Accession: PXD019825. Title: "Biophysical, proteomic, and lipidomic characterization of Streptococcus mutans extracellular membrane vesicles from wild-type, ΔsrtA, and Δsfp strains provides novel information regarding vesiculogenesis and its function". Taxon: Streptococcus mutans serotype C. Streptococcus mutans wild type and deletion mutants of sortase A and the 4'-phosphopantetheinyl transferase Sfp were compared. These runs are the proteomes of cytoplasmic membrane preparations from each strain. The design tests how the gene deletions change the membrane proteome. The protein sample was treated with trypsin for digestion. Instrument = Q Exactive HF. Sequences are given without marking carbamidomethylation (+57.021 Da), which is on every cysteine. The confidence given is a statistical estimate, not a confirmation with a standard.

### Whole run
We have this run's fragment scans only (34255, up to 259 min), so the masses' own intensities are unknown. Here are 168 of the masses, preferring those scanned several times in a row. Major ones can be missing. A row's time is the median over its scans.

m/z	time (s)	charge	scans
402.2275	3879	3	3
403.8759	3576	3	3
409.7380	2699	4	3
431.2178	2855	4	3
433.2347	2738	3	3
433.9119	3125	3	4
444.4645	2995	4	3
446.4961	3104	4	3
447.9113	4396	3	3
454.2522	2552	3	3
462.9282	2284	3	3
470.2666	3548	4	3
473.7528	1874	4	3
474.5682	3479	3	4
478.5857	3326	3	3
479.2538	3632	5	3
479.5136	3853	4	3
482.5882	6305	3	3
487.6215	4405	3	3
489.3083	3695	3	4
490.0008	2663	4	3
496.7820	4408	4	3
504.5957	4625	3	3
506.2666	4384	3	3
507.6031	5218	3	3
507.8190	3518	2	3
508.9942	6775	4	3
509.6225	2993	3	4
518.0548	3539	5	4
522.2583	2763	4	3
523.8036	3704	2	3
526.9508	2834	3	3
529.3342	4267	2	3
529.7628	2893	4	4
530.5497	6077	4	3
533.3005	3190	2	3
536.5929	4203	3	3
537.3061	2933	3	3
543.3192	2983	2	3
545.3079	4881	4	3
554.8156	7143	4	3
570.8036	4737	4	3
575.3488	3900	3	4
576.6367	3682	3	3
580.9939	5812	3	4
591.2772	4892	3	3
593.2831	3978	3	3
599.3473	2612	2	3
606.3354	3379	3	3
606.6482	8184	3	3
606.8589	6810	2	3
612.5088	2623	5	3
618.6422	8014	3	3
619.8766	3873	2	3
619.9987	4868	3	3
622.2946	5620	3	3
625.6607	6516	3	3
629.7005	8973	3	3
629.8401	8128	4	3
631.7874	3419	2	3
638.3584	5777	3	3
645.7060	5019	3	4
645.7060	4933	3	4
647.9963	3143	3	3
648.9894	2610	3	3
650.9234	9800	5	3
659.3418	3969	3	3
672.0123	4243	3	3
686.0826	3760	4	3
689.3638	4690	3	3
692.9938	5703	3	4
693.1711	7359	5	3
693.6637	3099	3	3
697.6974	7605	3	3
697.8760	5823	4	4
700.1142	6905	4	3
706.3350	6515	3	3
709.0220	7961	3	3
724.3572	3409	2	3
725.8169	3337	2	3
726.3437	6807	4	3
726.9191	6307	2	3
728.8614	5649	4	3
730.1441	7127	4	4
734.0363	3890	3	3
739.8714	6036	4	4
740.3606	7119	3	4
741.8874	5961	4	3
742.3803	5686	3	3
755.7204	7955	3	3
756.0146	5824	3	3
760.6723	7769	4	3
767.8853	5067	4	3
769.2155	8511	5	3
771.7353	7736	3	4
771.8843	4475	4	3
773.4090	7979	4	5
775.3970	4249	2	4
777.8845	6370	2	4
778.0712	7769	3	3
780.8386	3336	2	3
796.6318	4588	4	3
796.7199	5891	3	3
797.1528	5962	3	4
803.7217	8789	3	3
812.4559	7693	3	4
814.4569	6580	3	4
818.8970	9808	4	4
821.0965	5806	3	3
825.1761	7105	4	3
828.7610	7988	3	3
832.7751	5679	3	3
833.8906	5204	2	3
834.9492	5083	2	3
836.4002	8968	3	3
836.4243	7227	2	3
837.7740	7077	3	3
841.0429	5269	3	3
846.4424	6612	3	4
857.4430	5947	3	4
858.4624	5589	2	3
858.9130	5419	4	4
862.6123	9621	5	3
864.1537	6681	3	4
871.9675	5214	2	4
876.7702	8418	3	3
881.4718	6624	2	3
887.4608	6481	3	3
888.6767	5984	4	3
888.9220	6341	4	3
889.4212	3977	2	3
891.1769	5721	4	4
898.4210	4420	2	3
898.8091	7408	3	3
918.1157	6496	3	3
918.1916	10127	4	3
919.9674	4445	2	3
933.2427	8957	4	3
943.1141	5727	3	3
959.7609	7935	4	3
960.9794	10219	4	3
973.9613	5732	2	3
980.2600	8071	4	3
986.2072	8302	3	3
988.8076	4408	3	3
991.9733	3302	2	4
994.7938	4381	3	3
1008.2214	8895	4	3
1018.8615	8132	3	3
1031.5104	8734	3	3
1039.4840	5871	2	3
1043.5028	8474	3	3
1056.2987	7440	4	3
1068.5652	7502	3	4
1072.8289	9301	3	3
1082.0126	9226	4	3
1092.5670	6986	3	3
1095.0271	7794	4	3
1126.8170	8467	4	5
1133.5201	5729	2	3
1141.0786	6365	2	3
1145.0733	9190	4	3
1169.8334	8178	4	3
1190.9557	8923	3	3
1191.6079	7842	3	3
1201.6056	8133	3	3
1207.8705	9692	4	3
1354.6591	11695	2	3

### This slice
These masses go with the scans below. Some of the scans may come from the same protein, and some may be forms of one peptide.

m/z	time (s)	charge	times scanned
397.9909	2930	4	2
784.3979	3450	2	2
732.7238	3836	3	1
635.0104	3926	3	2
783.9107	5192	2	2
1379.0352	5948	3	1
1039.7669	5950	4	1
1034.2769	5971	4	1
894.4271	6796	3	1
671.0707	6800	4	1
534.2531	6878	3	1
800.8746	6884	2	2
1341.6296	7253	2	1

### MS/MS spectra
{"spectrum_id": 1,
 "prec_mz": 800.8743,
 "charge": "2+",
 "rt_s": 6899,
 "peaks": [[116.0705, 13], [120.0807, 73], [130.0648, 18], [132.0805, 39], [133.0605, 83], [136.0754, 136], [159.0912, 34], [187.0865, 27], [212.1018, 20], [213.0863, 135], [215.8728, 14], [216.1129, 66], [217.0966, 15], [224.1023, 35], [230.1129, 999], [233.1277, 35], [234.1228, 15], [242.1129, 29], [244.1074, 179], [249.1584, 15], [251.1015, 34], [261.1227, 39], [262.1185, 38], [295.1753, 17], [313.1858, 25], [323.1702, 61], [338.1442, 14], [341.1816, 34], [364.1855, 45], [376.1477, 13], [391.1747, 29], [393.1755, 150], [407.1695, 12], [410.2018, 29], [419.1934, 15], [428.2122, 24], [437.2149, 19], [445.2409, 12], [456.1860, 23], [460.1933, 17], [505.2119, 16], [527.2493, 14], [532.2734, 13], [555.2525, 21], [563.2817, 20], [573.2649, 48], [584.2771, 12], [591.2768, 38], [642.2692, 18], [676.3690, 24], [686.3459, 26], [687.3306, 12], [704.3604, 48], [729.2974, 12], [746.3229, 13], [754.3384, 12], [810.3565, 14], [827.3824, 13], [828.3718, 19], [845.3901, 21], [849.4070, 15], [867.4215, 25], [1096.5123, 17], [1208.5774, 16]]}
Peak assignments:
mz,ion
133.0605,y1 +N
230.1129,y2 +P
393.1755,y3 +Y
244.1074,b2 +GW
391.1747,b3 +F
746.3229,b7
845.3901,b8 +V
1208.5774,b11 +SYI
212.1018,y2-H2O
213.0863,y2-NH3
376.1477,y3-NH3
642.2692,b6-NH3
729.2974,b7-NH3
827.3824,b8-H2O
828.3718,b8-NH3
216.1129,a2
224.1023,internal PGS-H2O
233.1277,internal YP-CO
234.1228,internal FN-CO
242.1129,internal PGS
251.1015,internal SY
261.1227,internal YP
262.1185,internal FN
341.1816,internal PGSV
364.1855,internal SYI
428.2122,internal PGSVS
527.2493,internal SYIY
591.2768,internal PGSVSY
120.0807,imm. F
136.0754,imm. Y
159.0912,imm. W
Sequence: GWFNPGSVSYIYPN, secure, 99%
From: Glucan-binding protein B (Q938V1)

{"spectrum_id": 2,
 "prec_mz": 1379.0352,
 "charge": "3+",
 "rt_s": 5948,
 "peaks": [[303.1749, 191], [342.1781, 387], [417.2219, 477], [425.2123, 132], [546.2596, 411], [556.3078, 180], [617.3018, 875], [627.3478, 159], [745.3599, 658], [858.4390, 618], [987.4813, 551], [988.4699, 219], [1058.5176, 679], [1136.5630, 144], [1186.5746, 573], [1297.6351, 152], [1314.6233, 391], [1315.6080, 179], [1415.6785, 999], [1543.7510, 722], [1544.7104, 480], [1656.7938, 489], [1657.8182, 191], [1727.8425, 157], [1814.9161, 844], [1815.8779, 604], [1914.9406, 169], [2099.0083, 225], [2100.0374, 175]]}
Peak assignments:
mz,ion
303.1749,y2 +QR
417.2219,y3 +N
546.2596,y4 +E
617.3018,y5 +A
745.3599,y6 +Q
858.4390,y7 +L
987.4813,y8 +E
1058.5176,y9 +A
1186.5746,y10 +Q
1314.6233,y11 +Q
1415.6785,y12 +T
1544.7104,y13 +Q(+0.98)
1657.8182,y14 +L
1815.8779,y16 +SA
1914.9406,y17 +V
2100.0374,y19 +GQ
342.1781,b3 +INN
556.3078,b5 +LT
627.3478,b6 +A
1297.6351,y11-NH3
1136.5630,b11-NH3
Sequence: INNLTAQQQAAQAQVNTIQGQVSALQ(+0.98)TQQAELQAENQR, uncertain, 60% / INNLTAQQQAAQAQVNTIQGQVSALQTQQAELQAENQR as its M+1 isotope, outside chance, 20%
From: Glucan-binding protein B (Q938V1), if the peptide is right

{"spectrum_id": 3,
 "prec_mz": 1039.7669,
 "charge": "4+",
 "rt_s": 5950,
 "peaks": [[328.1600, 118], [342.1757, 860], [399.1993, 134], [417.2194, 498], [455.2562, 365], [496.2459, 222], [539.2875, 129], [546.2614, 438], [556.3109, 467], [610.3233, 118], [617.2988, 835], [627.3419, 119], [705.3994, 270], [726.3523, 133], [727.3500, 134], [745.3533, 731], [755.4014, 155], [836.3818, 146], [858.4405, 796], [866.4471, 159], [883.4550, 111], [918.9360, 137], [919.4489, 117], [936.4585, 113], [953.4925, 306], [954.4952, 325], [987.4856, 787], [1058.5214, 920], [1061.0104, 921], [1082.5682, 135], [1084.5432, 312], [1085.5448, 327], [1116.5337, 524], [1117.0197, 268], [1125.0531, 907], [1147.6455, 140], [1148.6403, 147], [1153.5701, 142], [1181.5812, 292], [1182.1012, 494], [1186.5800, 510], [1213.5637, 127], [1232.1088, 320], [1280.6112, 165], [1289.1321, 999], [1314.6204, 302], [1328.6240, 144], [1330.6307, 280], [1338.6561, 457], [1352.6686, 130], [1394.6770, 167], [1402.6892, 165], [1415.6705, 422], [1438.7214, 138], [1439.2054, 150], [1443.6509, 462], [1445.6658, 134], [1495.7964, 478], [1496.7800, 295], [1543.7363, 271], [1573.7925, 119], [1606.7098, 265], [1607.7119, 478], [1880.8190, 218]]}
Peak assignments: no ion series assigned
Sequence: unassigned

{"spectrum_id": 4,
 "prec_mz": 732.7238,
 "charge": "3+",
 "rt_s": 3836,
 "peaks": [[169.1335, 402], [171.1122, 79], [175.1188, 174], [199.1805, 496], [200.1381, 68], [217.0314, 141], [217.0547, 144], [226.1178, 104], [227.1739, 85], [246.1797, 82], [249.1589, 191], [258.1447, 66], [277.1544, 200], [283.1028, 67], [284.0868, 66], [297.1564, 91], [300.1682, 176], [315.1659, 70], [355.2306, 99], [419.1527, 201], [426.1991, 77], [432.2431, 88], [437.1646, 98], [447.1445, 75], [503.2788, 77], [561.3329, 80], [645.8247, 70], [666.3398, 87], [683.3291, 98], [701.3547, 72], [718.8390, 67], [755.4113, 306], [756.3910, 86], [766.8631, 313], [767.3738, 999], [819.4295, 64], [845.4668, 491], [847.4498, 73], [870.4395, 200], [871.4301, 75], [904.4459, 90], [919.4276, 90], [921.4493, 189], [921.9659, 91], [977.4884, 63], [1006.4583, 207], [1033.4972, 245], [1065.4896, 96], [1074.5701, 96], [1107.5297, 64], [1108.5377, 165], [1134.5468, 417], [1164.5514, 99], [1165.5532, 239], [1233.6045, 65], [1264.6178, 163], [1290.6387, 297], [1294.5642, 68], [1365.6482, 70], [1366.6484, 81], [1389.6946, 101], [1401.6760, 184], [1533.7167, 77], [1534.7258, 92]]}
Peak assignments:
mz,ion
246.1797,y2 +VK
432.2431,y4 +GE
503.2788,y5 +A
666.3398,y6 +Y
904.4459,y8 +HT
1165.5532,y10 +NF
1264.6178,y11 +V
1401.6760,y12 +H
227.1739,b2 +IL
355.2306,b3 +Q
1033.4972,y9-H2O
199.1805,a2
Sequence: ILQVNNLHVNFHTYAGEVK, secure, 99%
From: Oligopeptide ABC transporter, ATP-binding protein OppD (oppD, Q8DW22)

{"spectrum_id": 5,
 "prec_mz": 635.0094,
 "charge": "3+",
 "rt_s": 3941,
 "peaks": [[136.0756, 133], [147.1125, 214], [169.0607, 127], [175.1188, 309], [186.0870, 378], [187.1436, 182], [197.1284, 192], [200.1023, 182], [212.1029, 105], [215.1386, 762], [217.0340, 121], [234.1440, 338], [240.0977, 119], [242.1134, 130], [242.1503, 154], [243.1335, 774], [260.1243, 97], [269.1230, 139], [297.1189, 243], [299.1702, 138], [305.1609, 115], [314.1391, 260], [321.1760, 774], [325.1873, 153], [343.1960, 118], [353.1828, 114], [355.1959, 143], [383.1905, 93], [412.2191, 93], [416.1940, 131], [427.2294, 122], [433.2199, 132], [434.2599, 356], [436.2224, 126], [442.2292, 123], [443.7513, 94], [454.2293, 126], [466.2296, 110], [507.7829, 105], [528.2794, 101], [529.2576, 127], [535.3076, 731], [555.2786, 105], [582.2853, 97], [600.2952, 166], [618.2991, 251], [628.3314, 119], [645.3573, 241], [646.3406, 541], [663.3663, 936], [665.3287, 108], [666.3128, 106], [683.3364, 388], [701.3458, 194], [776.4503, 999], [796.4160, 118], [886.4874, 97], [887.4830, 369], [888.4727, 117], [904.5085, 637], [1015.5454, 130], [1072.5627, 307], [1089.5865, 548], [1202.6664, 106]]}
Peak assignments:
mz,ion
147.1125,y1 +K
234.1440,y2 +S
321.1760,y3 +S
434.2599,y4 +L
535.3076,y5 +T
663.3663,y6 +Q
776.4503,y7 +I
904.5085,y8 +Q
1089.5865,y10 +GQ
1202.6664,y11 +L
243.1335,b2 +LE
442.2292,b4 +AQ
529.2576,b5 +S
600.2952,b6 +A
701.3458,b7 +T
645.3573,y6-H2O
646.3406,y6-NH3
887.4830,y8-NH3
443.7513,y8-H2O^2
1015.5454,y9-NH3
507.7829,y9-H2O^2
1072.5627,y10-NH3
582.2853,b6-H2O
683.3364,b7-H2O
796.4160,b8-H2O
215.1386,a2
186.0870,internal GQ
200.1023,internal AQ
242.1134,internal SAT-H2O
242.1503,internal QI
260.1243,internal SAT
299.1702,internal LGQ
325.1873,internal IQT-H2O
343.1960,internal IQT
427.2294,internal LGQQ
Sequence: LEAQSATLGQQIQTLSSK, secure, 99%
From: Glucan-binding protein B (Q938V1)

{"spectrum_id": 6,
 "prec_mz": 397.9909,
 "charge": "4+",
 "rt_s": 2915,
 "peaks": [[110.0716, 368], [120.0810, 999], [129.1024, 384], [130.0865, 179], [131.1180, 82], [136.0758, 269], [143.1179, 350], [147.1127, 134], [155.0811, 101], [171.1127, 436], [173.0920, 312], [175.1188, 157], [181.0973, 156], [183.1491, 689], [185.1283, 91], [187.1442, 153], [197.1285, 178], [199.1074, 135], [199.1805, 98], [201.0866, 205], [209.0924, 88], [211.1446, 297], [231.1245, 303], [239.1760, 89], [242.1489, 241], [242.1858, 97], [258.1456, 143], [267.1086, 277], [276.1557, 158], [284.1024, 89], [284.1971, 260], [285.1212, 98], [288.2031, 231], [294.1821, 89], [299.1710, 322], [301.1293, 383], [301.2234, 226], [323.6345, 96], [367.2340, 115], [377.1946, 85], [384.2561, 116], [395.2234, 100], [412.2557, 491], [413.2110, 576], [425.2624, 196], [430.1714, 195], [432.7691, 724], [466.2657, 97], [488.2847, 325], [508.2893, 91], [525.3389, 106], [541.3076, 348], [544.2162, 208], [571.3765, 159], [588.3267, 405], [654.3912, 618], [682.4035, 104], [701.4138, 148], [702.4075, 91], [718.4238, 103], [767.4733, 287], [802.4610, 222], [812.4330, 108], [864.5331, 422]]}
Peak assignments:
mz,ion
147.1127,y1 +K
276.1557,y2 +E
413.2110,y3 +H
541.3076,y4 +K
654.3912,y5 +I
767.4733,y6 +I
864.5331,y7 +P
432.7691,y7^2
171.1127,b2 +IG
284.1971,b3 +L
412.2557,b4 +Q
525.3389,b5 +I
129.1024,y1-H2O
130.0865,y1-NH3
258.1456,y2-H2O
488.2847,y8-H2O^2
701.4138,y12-NH3^2
395.2234,b4-NH3
143.1179,a2
173.0920,internal AE-CO
183.1491,internal PI-CO
185.1283,internal IA
201.0866,internal AE
211.1446,internal PI
242.1489,internal LQ
242.1858,internal IK
267.1086,internal HE
299.1710,internal GLQ
508.2893,internal IKHE
718.4238,internal PIIKHE
110.0716,imm. H
Sequence: IGLQIAEPIIKHEK, secure, 99%
From: Oligopeptide ABC transporter, ATP-binding protein OppD (oppD, Q8DW22)

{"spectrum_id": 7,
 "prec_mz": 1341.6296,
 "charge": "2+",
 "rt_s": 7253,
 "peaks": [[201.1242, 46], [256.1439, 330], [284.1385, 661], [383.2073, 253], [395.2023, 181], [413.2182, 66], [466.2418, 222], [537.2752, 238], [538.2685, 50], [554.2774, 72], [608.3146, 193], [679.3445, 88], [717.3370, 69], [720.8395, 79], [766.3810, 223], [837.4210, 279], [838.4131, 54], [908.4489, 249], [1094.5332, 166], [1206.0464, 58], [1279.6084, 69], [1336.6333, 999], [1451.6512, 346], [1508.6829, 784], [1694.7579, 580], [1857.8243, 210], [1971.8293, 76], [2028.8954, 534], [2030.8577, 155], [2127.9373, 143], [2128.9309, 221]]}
Peak assignments:
mz,ion
395.2023,y3 +GYR
466.2418,y4 +A
537.2752,y5 +A
608.3146,y6 +A
679.3445,y7 +A
766.3810,y8 +S
837.4210,y9 +A
908.4489,y10 +A
1094.5332,y11 +W
1279.6084,y13 +GQ
1336.6333,y14 +G
1451.6512,y15 +N(+0.98)
1508.6829,y16 +G
1694.7579,y17 +W
1857.8243,y18 +Y
2028.8954,y20 +GN
2127.9373,y21 +V
1206.0464,y23^2 +PW
201.1242,b2 +SL
717.3370,y15-H2O^2
2128.9309,b21-NH3
256.1439,internal PW-CO
284.1385,internal PW
383.2073,internal PWV
Sequence: SLAPWVGNYWGN(+0.98)GGQWAASAAAAGYR, secure, 99%
From: Glucan-binding protein B (Q938V1)

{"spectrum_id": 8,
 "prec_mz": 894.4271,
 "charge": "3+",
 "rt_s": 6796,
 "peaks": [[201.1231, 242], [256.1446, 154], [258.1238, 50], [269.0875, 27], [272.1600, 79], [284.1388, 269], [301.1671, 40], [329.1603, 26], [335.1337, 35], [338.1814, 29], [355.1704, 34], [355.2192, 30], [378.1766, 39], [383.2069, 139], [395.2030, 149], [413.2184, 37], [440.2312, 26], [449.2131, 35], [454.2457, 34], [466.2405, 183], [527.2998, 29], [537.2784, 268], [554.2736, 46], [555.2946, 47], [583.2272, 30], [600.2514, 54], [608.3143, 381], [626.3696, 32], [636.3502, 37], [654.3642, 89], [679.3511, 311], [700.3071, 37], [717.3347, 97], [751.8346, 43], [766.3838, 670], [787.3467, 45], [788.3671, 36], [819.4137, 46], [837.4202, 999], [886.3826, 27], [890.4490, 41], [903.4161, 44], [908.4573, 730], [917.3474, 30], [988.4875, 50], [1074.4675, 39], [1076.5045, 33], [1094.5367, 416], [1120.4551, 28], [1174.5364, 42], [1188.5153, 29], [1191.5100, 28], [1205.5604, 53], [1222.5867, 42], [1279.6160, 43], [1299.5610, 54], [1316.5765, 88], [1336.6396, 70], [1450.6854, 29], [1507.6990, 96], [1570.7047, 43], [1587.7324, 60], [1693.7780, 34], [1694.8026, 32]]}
Compared with scan 7, the neutral mass is about 0.99 Da lighter. The peaks in common include that scan's y6, y7, y8, y9, y10, y11, y13 and y14. Moved by the same mass, divided by the ion's charge: scan 7's y15 to 1450.6854, y16 to 1507.6990, y17 to 1693.7780, y23^2 to 1205.5604.
Peak assignments:
mz,ion
338.1814,y2 +YR
395.2030,y3 +G
466.2405,y4 +A
537.2784,y5 +A
608.3143,y6 +A
679.3511,y7 +A
766.3838,y8 +S
837.4202,y9 +A
908.4573,y10 +A
1094.5367,y11 +W
1222.5867,y12 +Q
1279.6160,y13 +G
1336.6396,y14 +G
1450.6854,y15 +N
1507.6990,y16 +G
1693.7780,y17 +W
1205.5604,y23^2
201.1231,b2 +SL
272.1600,b3 +A
555.2946,b5 +PW
654.3642,b6 +V
988.4875,b9 +GNY
1587.7324,b15
378.1766,y3-NH3
449.2131,y4-NH3
819.4137,y9-H2O
890.4490,y10-H2O
717.3347,y15-NH3^2
636.3502,b6-H2O
1570.7047,b15-NH3
527.2998,a5
626.3696,a6
256.1446,internal PW-CO
258.1238,internal WA
284.1388,internal PW
329.1603,internal WAA
335.1337,internal GNY
383.2069,internal PWV
440.2312,internal PWVG
454.2457,internal APWV
554.2736,internal PWVGN
Sequence: SLAPWVGNYWGNGGQWAASAAAAGYR, secure, 99%
From: Glucan-binding protein B (Q938V1)

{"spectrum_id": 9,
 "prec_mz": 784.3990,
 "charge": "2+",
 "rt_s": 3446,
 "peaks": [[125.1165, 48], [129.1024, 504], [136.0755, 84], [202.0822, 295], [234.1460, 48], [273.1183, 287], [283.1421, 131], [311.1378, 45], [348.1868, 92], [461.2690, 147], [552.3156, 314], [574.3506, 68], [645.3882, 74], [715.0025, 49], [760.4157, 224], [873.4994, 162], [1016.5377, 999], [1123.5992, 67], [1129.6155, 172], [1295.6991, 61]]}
Peak assignments:
mz,ion
234.1460,y2 +SK
348.1868,y3 +N
461.2690,y4 +I
574.3506,y5 +I
645.3882,y6 +A
760.4157,y7 +N(+0.98)
873.4994,y8 +I
1123.5992,y10 +SY
1295.6991,y12 +AT
202.0822,b2 +SN
273.1183,b3 +A
129.1024,y1-H2O
136.0755,imm. Y
Sequence: SNAATSYIN(+0.98)AIINSK, secure, 99%
From: Glucan-binding protein B (Q938V1)

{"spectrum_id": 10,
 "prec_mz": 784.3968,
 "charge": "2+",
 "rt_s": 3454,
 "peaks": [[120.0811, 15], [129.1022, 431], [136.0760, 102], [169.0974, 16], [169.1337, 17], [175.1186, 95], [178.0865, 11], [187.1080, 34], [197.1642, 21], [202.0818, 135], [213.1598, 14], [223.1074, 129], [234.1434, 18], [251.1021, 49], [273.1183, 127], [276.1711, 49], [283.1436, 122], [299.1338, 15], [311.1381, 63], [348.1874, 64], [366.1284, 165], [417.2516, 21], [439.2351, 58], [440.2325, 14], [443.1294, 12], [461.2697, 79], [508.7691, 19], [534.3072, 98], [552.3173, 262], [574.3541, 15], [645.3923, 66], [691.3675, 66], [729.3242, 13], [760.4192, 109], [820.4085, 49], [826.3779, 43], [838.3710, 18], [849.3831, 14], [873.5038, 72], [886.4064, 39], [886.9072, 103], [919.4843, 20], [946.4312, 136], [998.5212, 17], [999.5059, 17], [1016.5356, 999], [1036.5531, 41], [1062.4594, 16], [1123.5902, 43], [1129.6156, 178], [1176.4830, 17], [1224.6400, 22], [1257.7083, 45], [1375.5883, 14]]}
Same precursor as scan 9 and at about the same time. Recurring here: scan 9's y2, y3, y4, y5, y6, y7, y8 and y10.
Peak assignments:
mz,ion
234.1434,y2 +SK
348.1874,y3 +N
461.2697,y4 +I
574.3541,y5 +I
645.3923,y6 +A
760.4192,y7 +N(+0.98)
873.5038,y8 +I
1036.5531,y9 +Y
1123.5902,y10 +S
1224.6400,y11 +T
202.0818,b2 +SN
273.1183,b3 +A
129.1022,y1-H2O
136.0760,imm. Y
Sequence: SNAATSYIN(+0.98)AIINSK, secure, 99%
From: Glucan-binding protein B (Q938V1)

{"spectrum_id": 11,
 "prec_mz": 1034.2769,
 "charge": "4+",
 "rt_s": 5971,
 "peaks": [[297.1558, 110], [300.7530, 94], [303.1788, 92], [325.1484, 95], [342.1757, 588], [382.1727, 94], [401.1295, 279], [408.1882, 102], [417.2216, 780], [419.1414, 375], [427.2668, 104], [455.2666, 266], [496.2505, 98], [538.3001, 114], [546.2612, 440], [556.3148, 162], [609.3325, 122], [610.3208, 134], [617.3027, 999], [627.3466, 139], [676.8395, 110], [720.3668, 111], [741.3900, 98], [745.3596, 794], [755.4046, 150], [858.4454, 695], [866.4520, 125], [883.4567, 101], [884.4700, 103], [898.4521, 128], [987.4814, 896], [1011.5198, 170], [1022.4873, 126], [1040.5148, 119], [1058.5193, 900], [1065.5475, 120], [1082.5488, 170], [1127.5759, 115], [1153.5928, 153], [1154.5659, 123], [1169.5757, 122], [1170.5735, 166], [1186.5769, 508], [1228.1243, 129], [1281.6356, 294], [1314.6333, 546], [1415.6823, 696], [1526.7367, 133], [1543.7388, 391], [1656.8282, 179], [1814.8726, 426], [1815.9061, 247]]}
Peak assignments:
mz,ion
303.1788,y2 +QR
417.2216,y3 +N
546.2612,y4 +E
617.3027,y5 +A
745.3596,y6 +Q
858.4454,y7 +L
987.4814,y8 +E
1058.5193,y9 +A
1186.5769,y10 +Q
1314.6333,y11 +Q
1415.6823,y12 +T
1543.7388,y13 +Q
1656.8282,y14 +L
1814.8726,y16 +SA
342.1757,b3 +INN
455.2666,b4 +L
556.3148,b5 +T
627.3466,b6 +A
755.4046,b7 +Q
883.4567,b8 +Q
1011.5198,b9 +Q
1082.5488,b10 +A
1153.5928,b11 +A
1281.6356,b12 +Q
1040.5148,y9-H2O
1169.5757,y10-NH3
1526.7367,y13-NH3
325.1484,b3-NH3
538.3001,b5-H2O
609.3325,b6-H2O
610.3208,b6-NH3
866.4520,b8-NH3
1065.5475,b10-NH3
427.2668,a4
1170.5735,y10-NH3 M+1
Sequence: INNLTAQQQAAQAQVNTIQGQVSALQTQQAELQAENQR, secure, 99%
From: Glucan-binding protein B (Q938V1)

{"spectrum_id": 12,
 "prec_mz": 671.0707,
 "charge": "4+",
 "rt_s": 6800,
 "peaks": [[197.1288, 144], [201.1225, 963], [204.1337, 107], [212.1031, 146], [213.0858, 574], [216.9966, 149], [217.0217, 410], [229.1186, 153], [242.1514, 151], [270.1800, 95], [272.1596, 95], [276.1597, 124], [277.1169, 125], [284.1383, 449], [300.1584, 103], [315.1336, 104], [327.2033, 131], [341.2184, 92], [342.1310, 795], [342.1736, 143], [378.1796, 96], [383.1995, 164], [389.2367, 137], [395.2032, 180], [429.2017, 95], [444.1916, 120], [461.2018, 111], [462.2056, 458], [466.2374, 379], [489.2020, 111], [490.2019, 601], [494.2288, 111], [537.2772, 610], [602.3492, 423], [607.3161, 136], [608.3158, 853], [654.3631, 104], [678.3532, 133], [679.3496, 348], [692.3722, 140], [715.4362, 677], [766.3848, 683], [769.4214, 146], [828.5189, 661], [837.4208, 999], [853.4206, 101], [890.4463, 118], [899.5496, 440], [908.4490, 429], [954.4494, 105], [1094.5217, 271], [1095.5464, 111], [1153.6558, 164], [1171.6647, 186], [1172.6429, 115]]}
The same neutral mass as scan 8, in a different charge state and at about the same time. Recurring here: scan 8's y4, y5, y6, y7, y8, y9, y10 and y11.
Peak assignments:
mz,ion
395.2032,y3 +GYR
466.2374,y4 +A
537.2772,y5 +A
608.3158,y6 +A
679.3496,y7 +A
766.3848,y8 +S
837.4208,y9 +A
908.4490,y10 +A
1094.5217,y11 +W
201.1225,b2 +SL
272.1596,b3 +A
654.3631,b6 +PWV
378.1796,y3-NH3
890.4463,y10-H2O
Sequence: SLAPWVGNYWGNGGQWAASAAAAGYR, probable, 90%
From: Glucan-binding protein B (Q938V1)

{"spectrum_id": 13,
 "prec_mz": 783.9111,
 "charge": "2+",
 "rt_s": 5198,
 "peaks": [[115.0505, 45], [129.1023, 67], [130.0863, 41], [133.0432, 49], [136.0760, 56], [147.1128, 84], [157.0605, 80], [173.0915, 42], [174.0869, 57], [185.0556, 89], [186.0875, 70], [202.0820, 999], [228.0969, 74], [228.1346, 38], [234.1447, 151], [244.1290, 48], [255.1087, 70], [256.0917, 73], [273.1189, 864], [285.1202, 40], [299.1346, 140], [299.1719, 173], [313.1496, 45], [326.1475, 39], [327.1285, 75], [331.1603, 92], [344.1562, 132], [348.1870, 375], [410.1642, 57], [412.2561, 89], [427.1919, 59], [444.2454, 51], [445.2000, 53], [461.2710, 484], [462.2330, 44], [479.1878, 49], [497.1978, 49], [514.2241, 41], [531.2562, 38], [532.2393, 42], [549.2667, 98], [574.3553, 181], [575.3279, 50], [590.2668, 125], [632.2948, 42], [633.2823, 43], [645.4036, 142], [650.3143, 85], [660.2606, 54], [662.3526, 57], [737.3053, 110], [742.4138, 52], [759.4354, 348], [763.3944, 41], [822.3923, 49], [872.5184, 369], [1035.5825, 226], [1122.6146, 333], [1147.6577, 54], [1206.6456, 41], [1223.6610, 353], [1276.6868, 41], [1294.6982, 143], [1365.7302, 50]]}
Relative to scan 10, the neutral mass is about 0.97 Da lighter. Shared peaks include that scan's b2, b3, y2, y3, y4 and y5. Moved by the same mass: that scan's y7 to 759.4354, y8 to 872.5184, y9 to 1035.5825, y10 to 1122.6146, y11 to 1223.6610.
Peak assignments:
mz,ion
147.1128,y1 +K
234.1447,y2 +S
348.1870,y3 +N
461.2710,y4 +I
574.3553,y5 +I
759.4354,y7 +NA
872.5184,y8 +I
1035.5825,y9 +Y
1122.6146,y10 +S
1223.6610,y11 +T
1294.6982,y12 +A
1365.7302,y13 +A
202.0820,b2 +SN
273.1189,b3 +A
344.1562,b4 +A
445.2000,b5 +T
532.2393,b6 +S
129.1023,y1-H2O
130.0863,y1-NH3
331.1603,y3-NH3
444.2454,y4-NH3
742.4138,y7-NH3
1206.6456,y11-NH3
1276.6868,y12-H2O
185.0556,b2-NH3
255.1087,b3-H2O
256.0917,b3-NH3
326.1475,b4-H2O
327.1285,b4-NH3
427.1919,b5-H2O
514.2241,b6-H2O
174.0869,a2
173.0915,internal AT
186.0875,internal NA
228.1346,internal IN
244.1290,internal AAT
299.1719,internal INA
412.2561,internal INAI
462.2330,internal YINA
136.0760,imm. Y
Sequence: SNAATSYINAIINSK, secure, 99%
From: Glucan-binding protein B (Q938V1)

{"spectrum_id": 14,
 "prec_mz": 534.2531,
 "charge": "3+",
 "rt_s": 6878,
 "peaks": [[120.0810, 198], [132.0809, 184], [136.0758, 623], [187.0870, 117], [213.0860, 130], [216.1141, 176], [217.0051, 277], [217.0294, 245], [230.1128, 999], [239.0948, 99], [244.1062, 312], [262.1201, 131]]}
Peak assignments:
mz,ion
230.1128,y2 +PN
244.1062,b2 +GW
213.0860,y2-NH3
216.1141,a2
262.1201,internal FN
120.0810,imm. F
136.0758,imm. Y
Sequence: GWFNPGSVSYIYPN, uncertain, 60%
From: Glucan-binding protein B (Q938V1), if the peptide is right

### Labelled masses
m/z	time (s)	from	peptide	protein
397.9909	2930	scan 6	IGLQIAEPIIKHEK	oppD
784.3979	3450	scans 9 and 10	SNAATSYIN(+0.98)AIINSK	Glucan-binding protein B (Q938V1)
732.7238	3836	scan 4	ILQVNNLHVNFHTYAGEVK	oppD
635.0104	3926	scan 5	LEAQSATLGQQIQTLSSK	Glucan-binding protein B (Q938V1)
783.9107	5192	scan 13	SNAATSYINAIINSK	Glucan-binding protein B (Q938V1)
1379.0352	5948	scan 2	INNLTAQQQAAQAQVNTIQGQVSALQ(+0.98)TQQAELQAENQR (uncertain)	Glucan-binding protein B (Q938V1), if the peptide is right
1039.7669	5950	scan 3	unknown	-
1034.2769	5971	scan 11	INNLTAQQQAAQAQVNTIQGQVSALQTQQAELQAENQR	Glucan-binding protein B (Q938V1)
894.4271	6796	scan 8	SLAPWVGNYWGNGGQWAASAAAAGYR	Glucan-binding protein B (Q938V1)
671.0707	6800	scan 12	SLAPWVGNYWGNGGQWAASAAAAGYR	Glucan-binding protein B (Q938V1)
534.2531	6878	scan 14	GWFNPGSVSYIYPN (uncertain)	Glucan-binding protein B (Q938V1), if the peptide is right
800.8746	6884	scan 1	GWFNPGSVSYIYPN	Glucan-binding protein B (Q938V1)
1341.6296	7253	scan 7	SLAPWVGNYWGN(+0.98)GGQWAASAAAAGYR	Glucan-binding protein B (Q938V1)

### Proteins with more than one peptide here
- Scans 1, 5, 7, 8, 9, 10, 11, 12 and 13: 5 peptides of Glucan-binding protein B (Q938V1). These scans cover residues 41-96, 114-128, 344-369 and 419-432 of its 432 residues. Scans 2 and 14 may belong here too.
- Scans 4 and 6: 2 peptides of Oligopeptide ABC transporter, ATP-binding protein OppD (oppD, Q8DW22). These scans cover residues 6-24 and 110-123 of its 350 residues.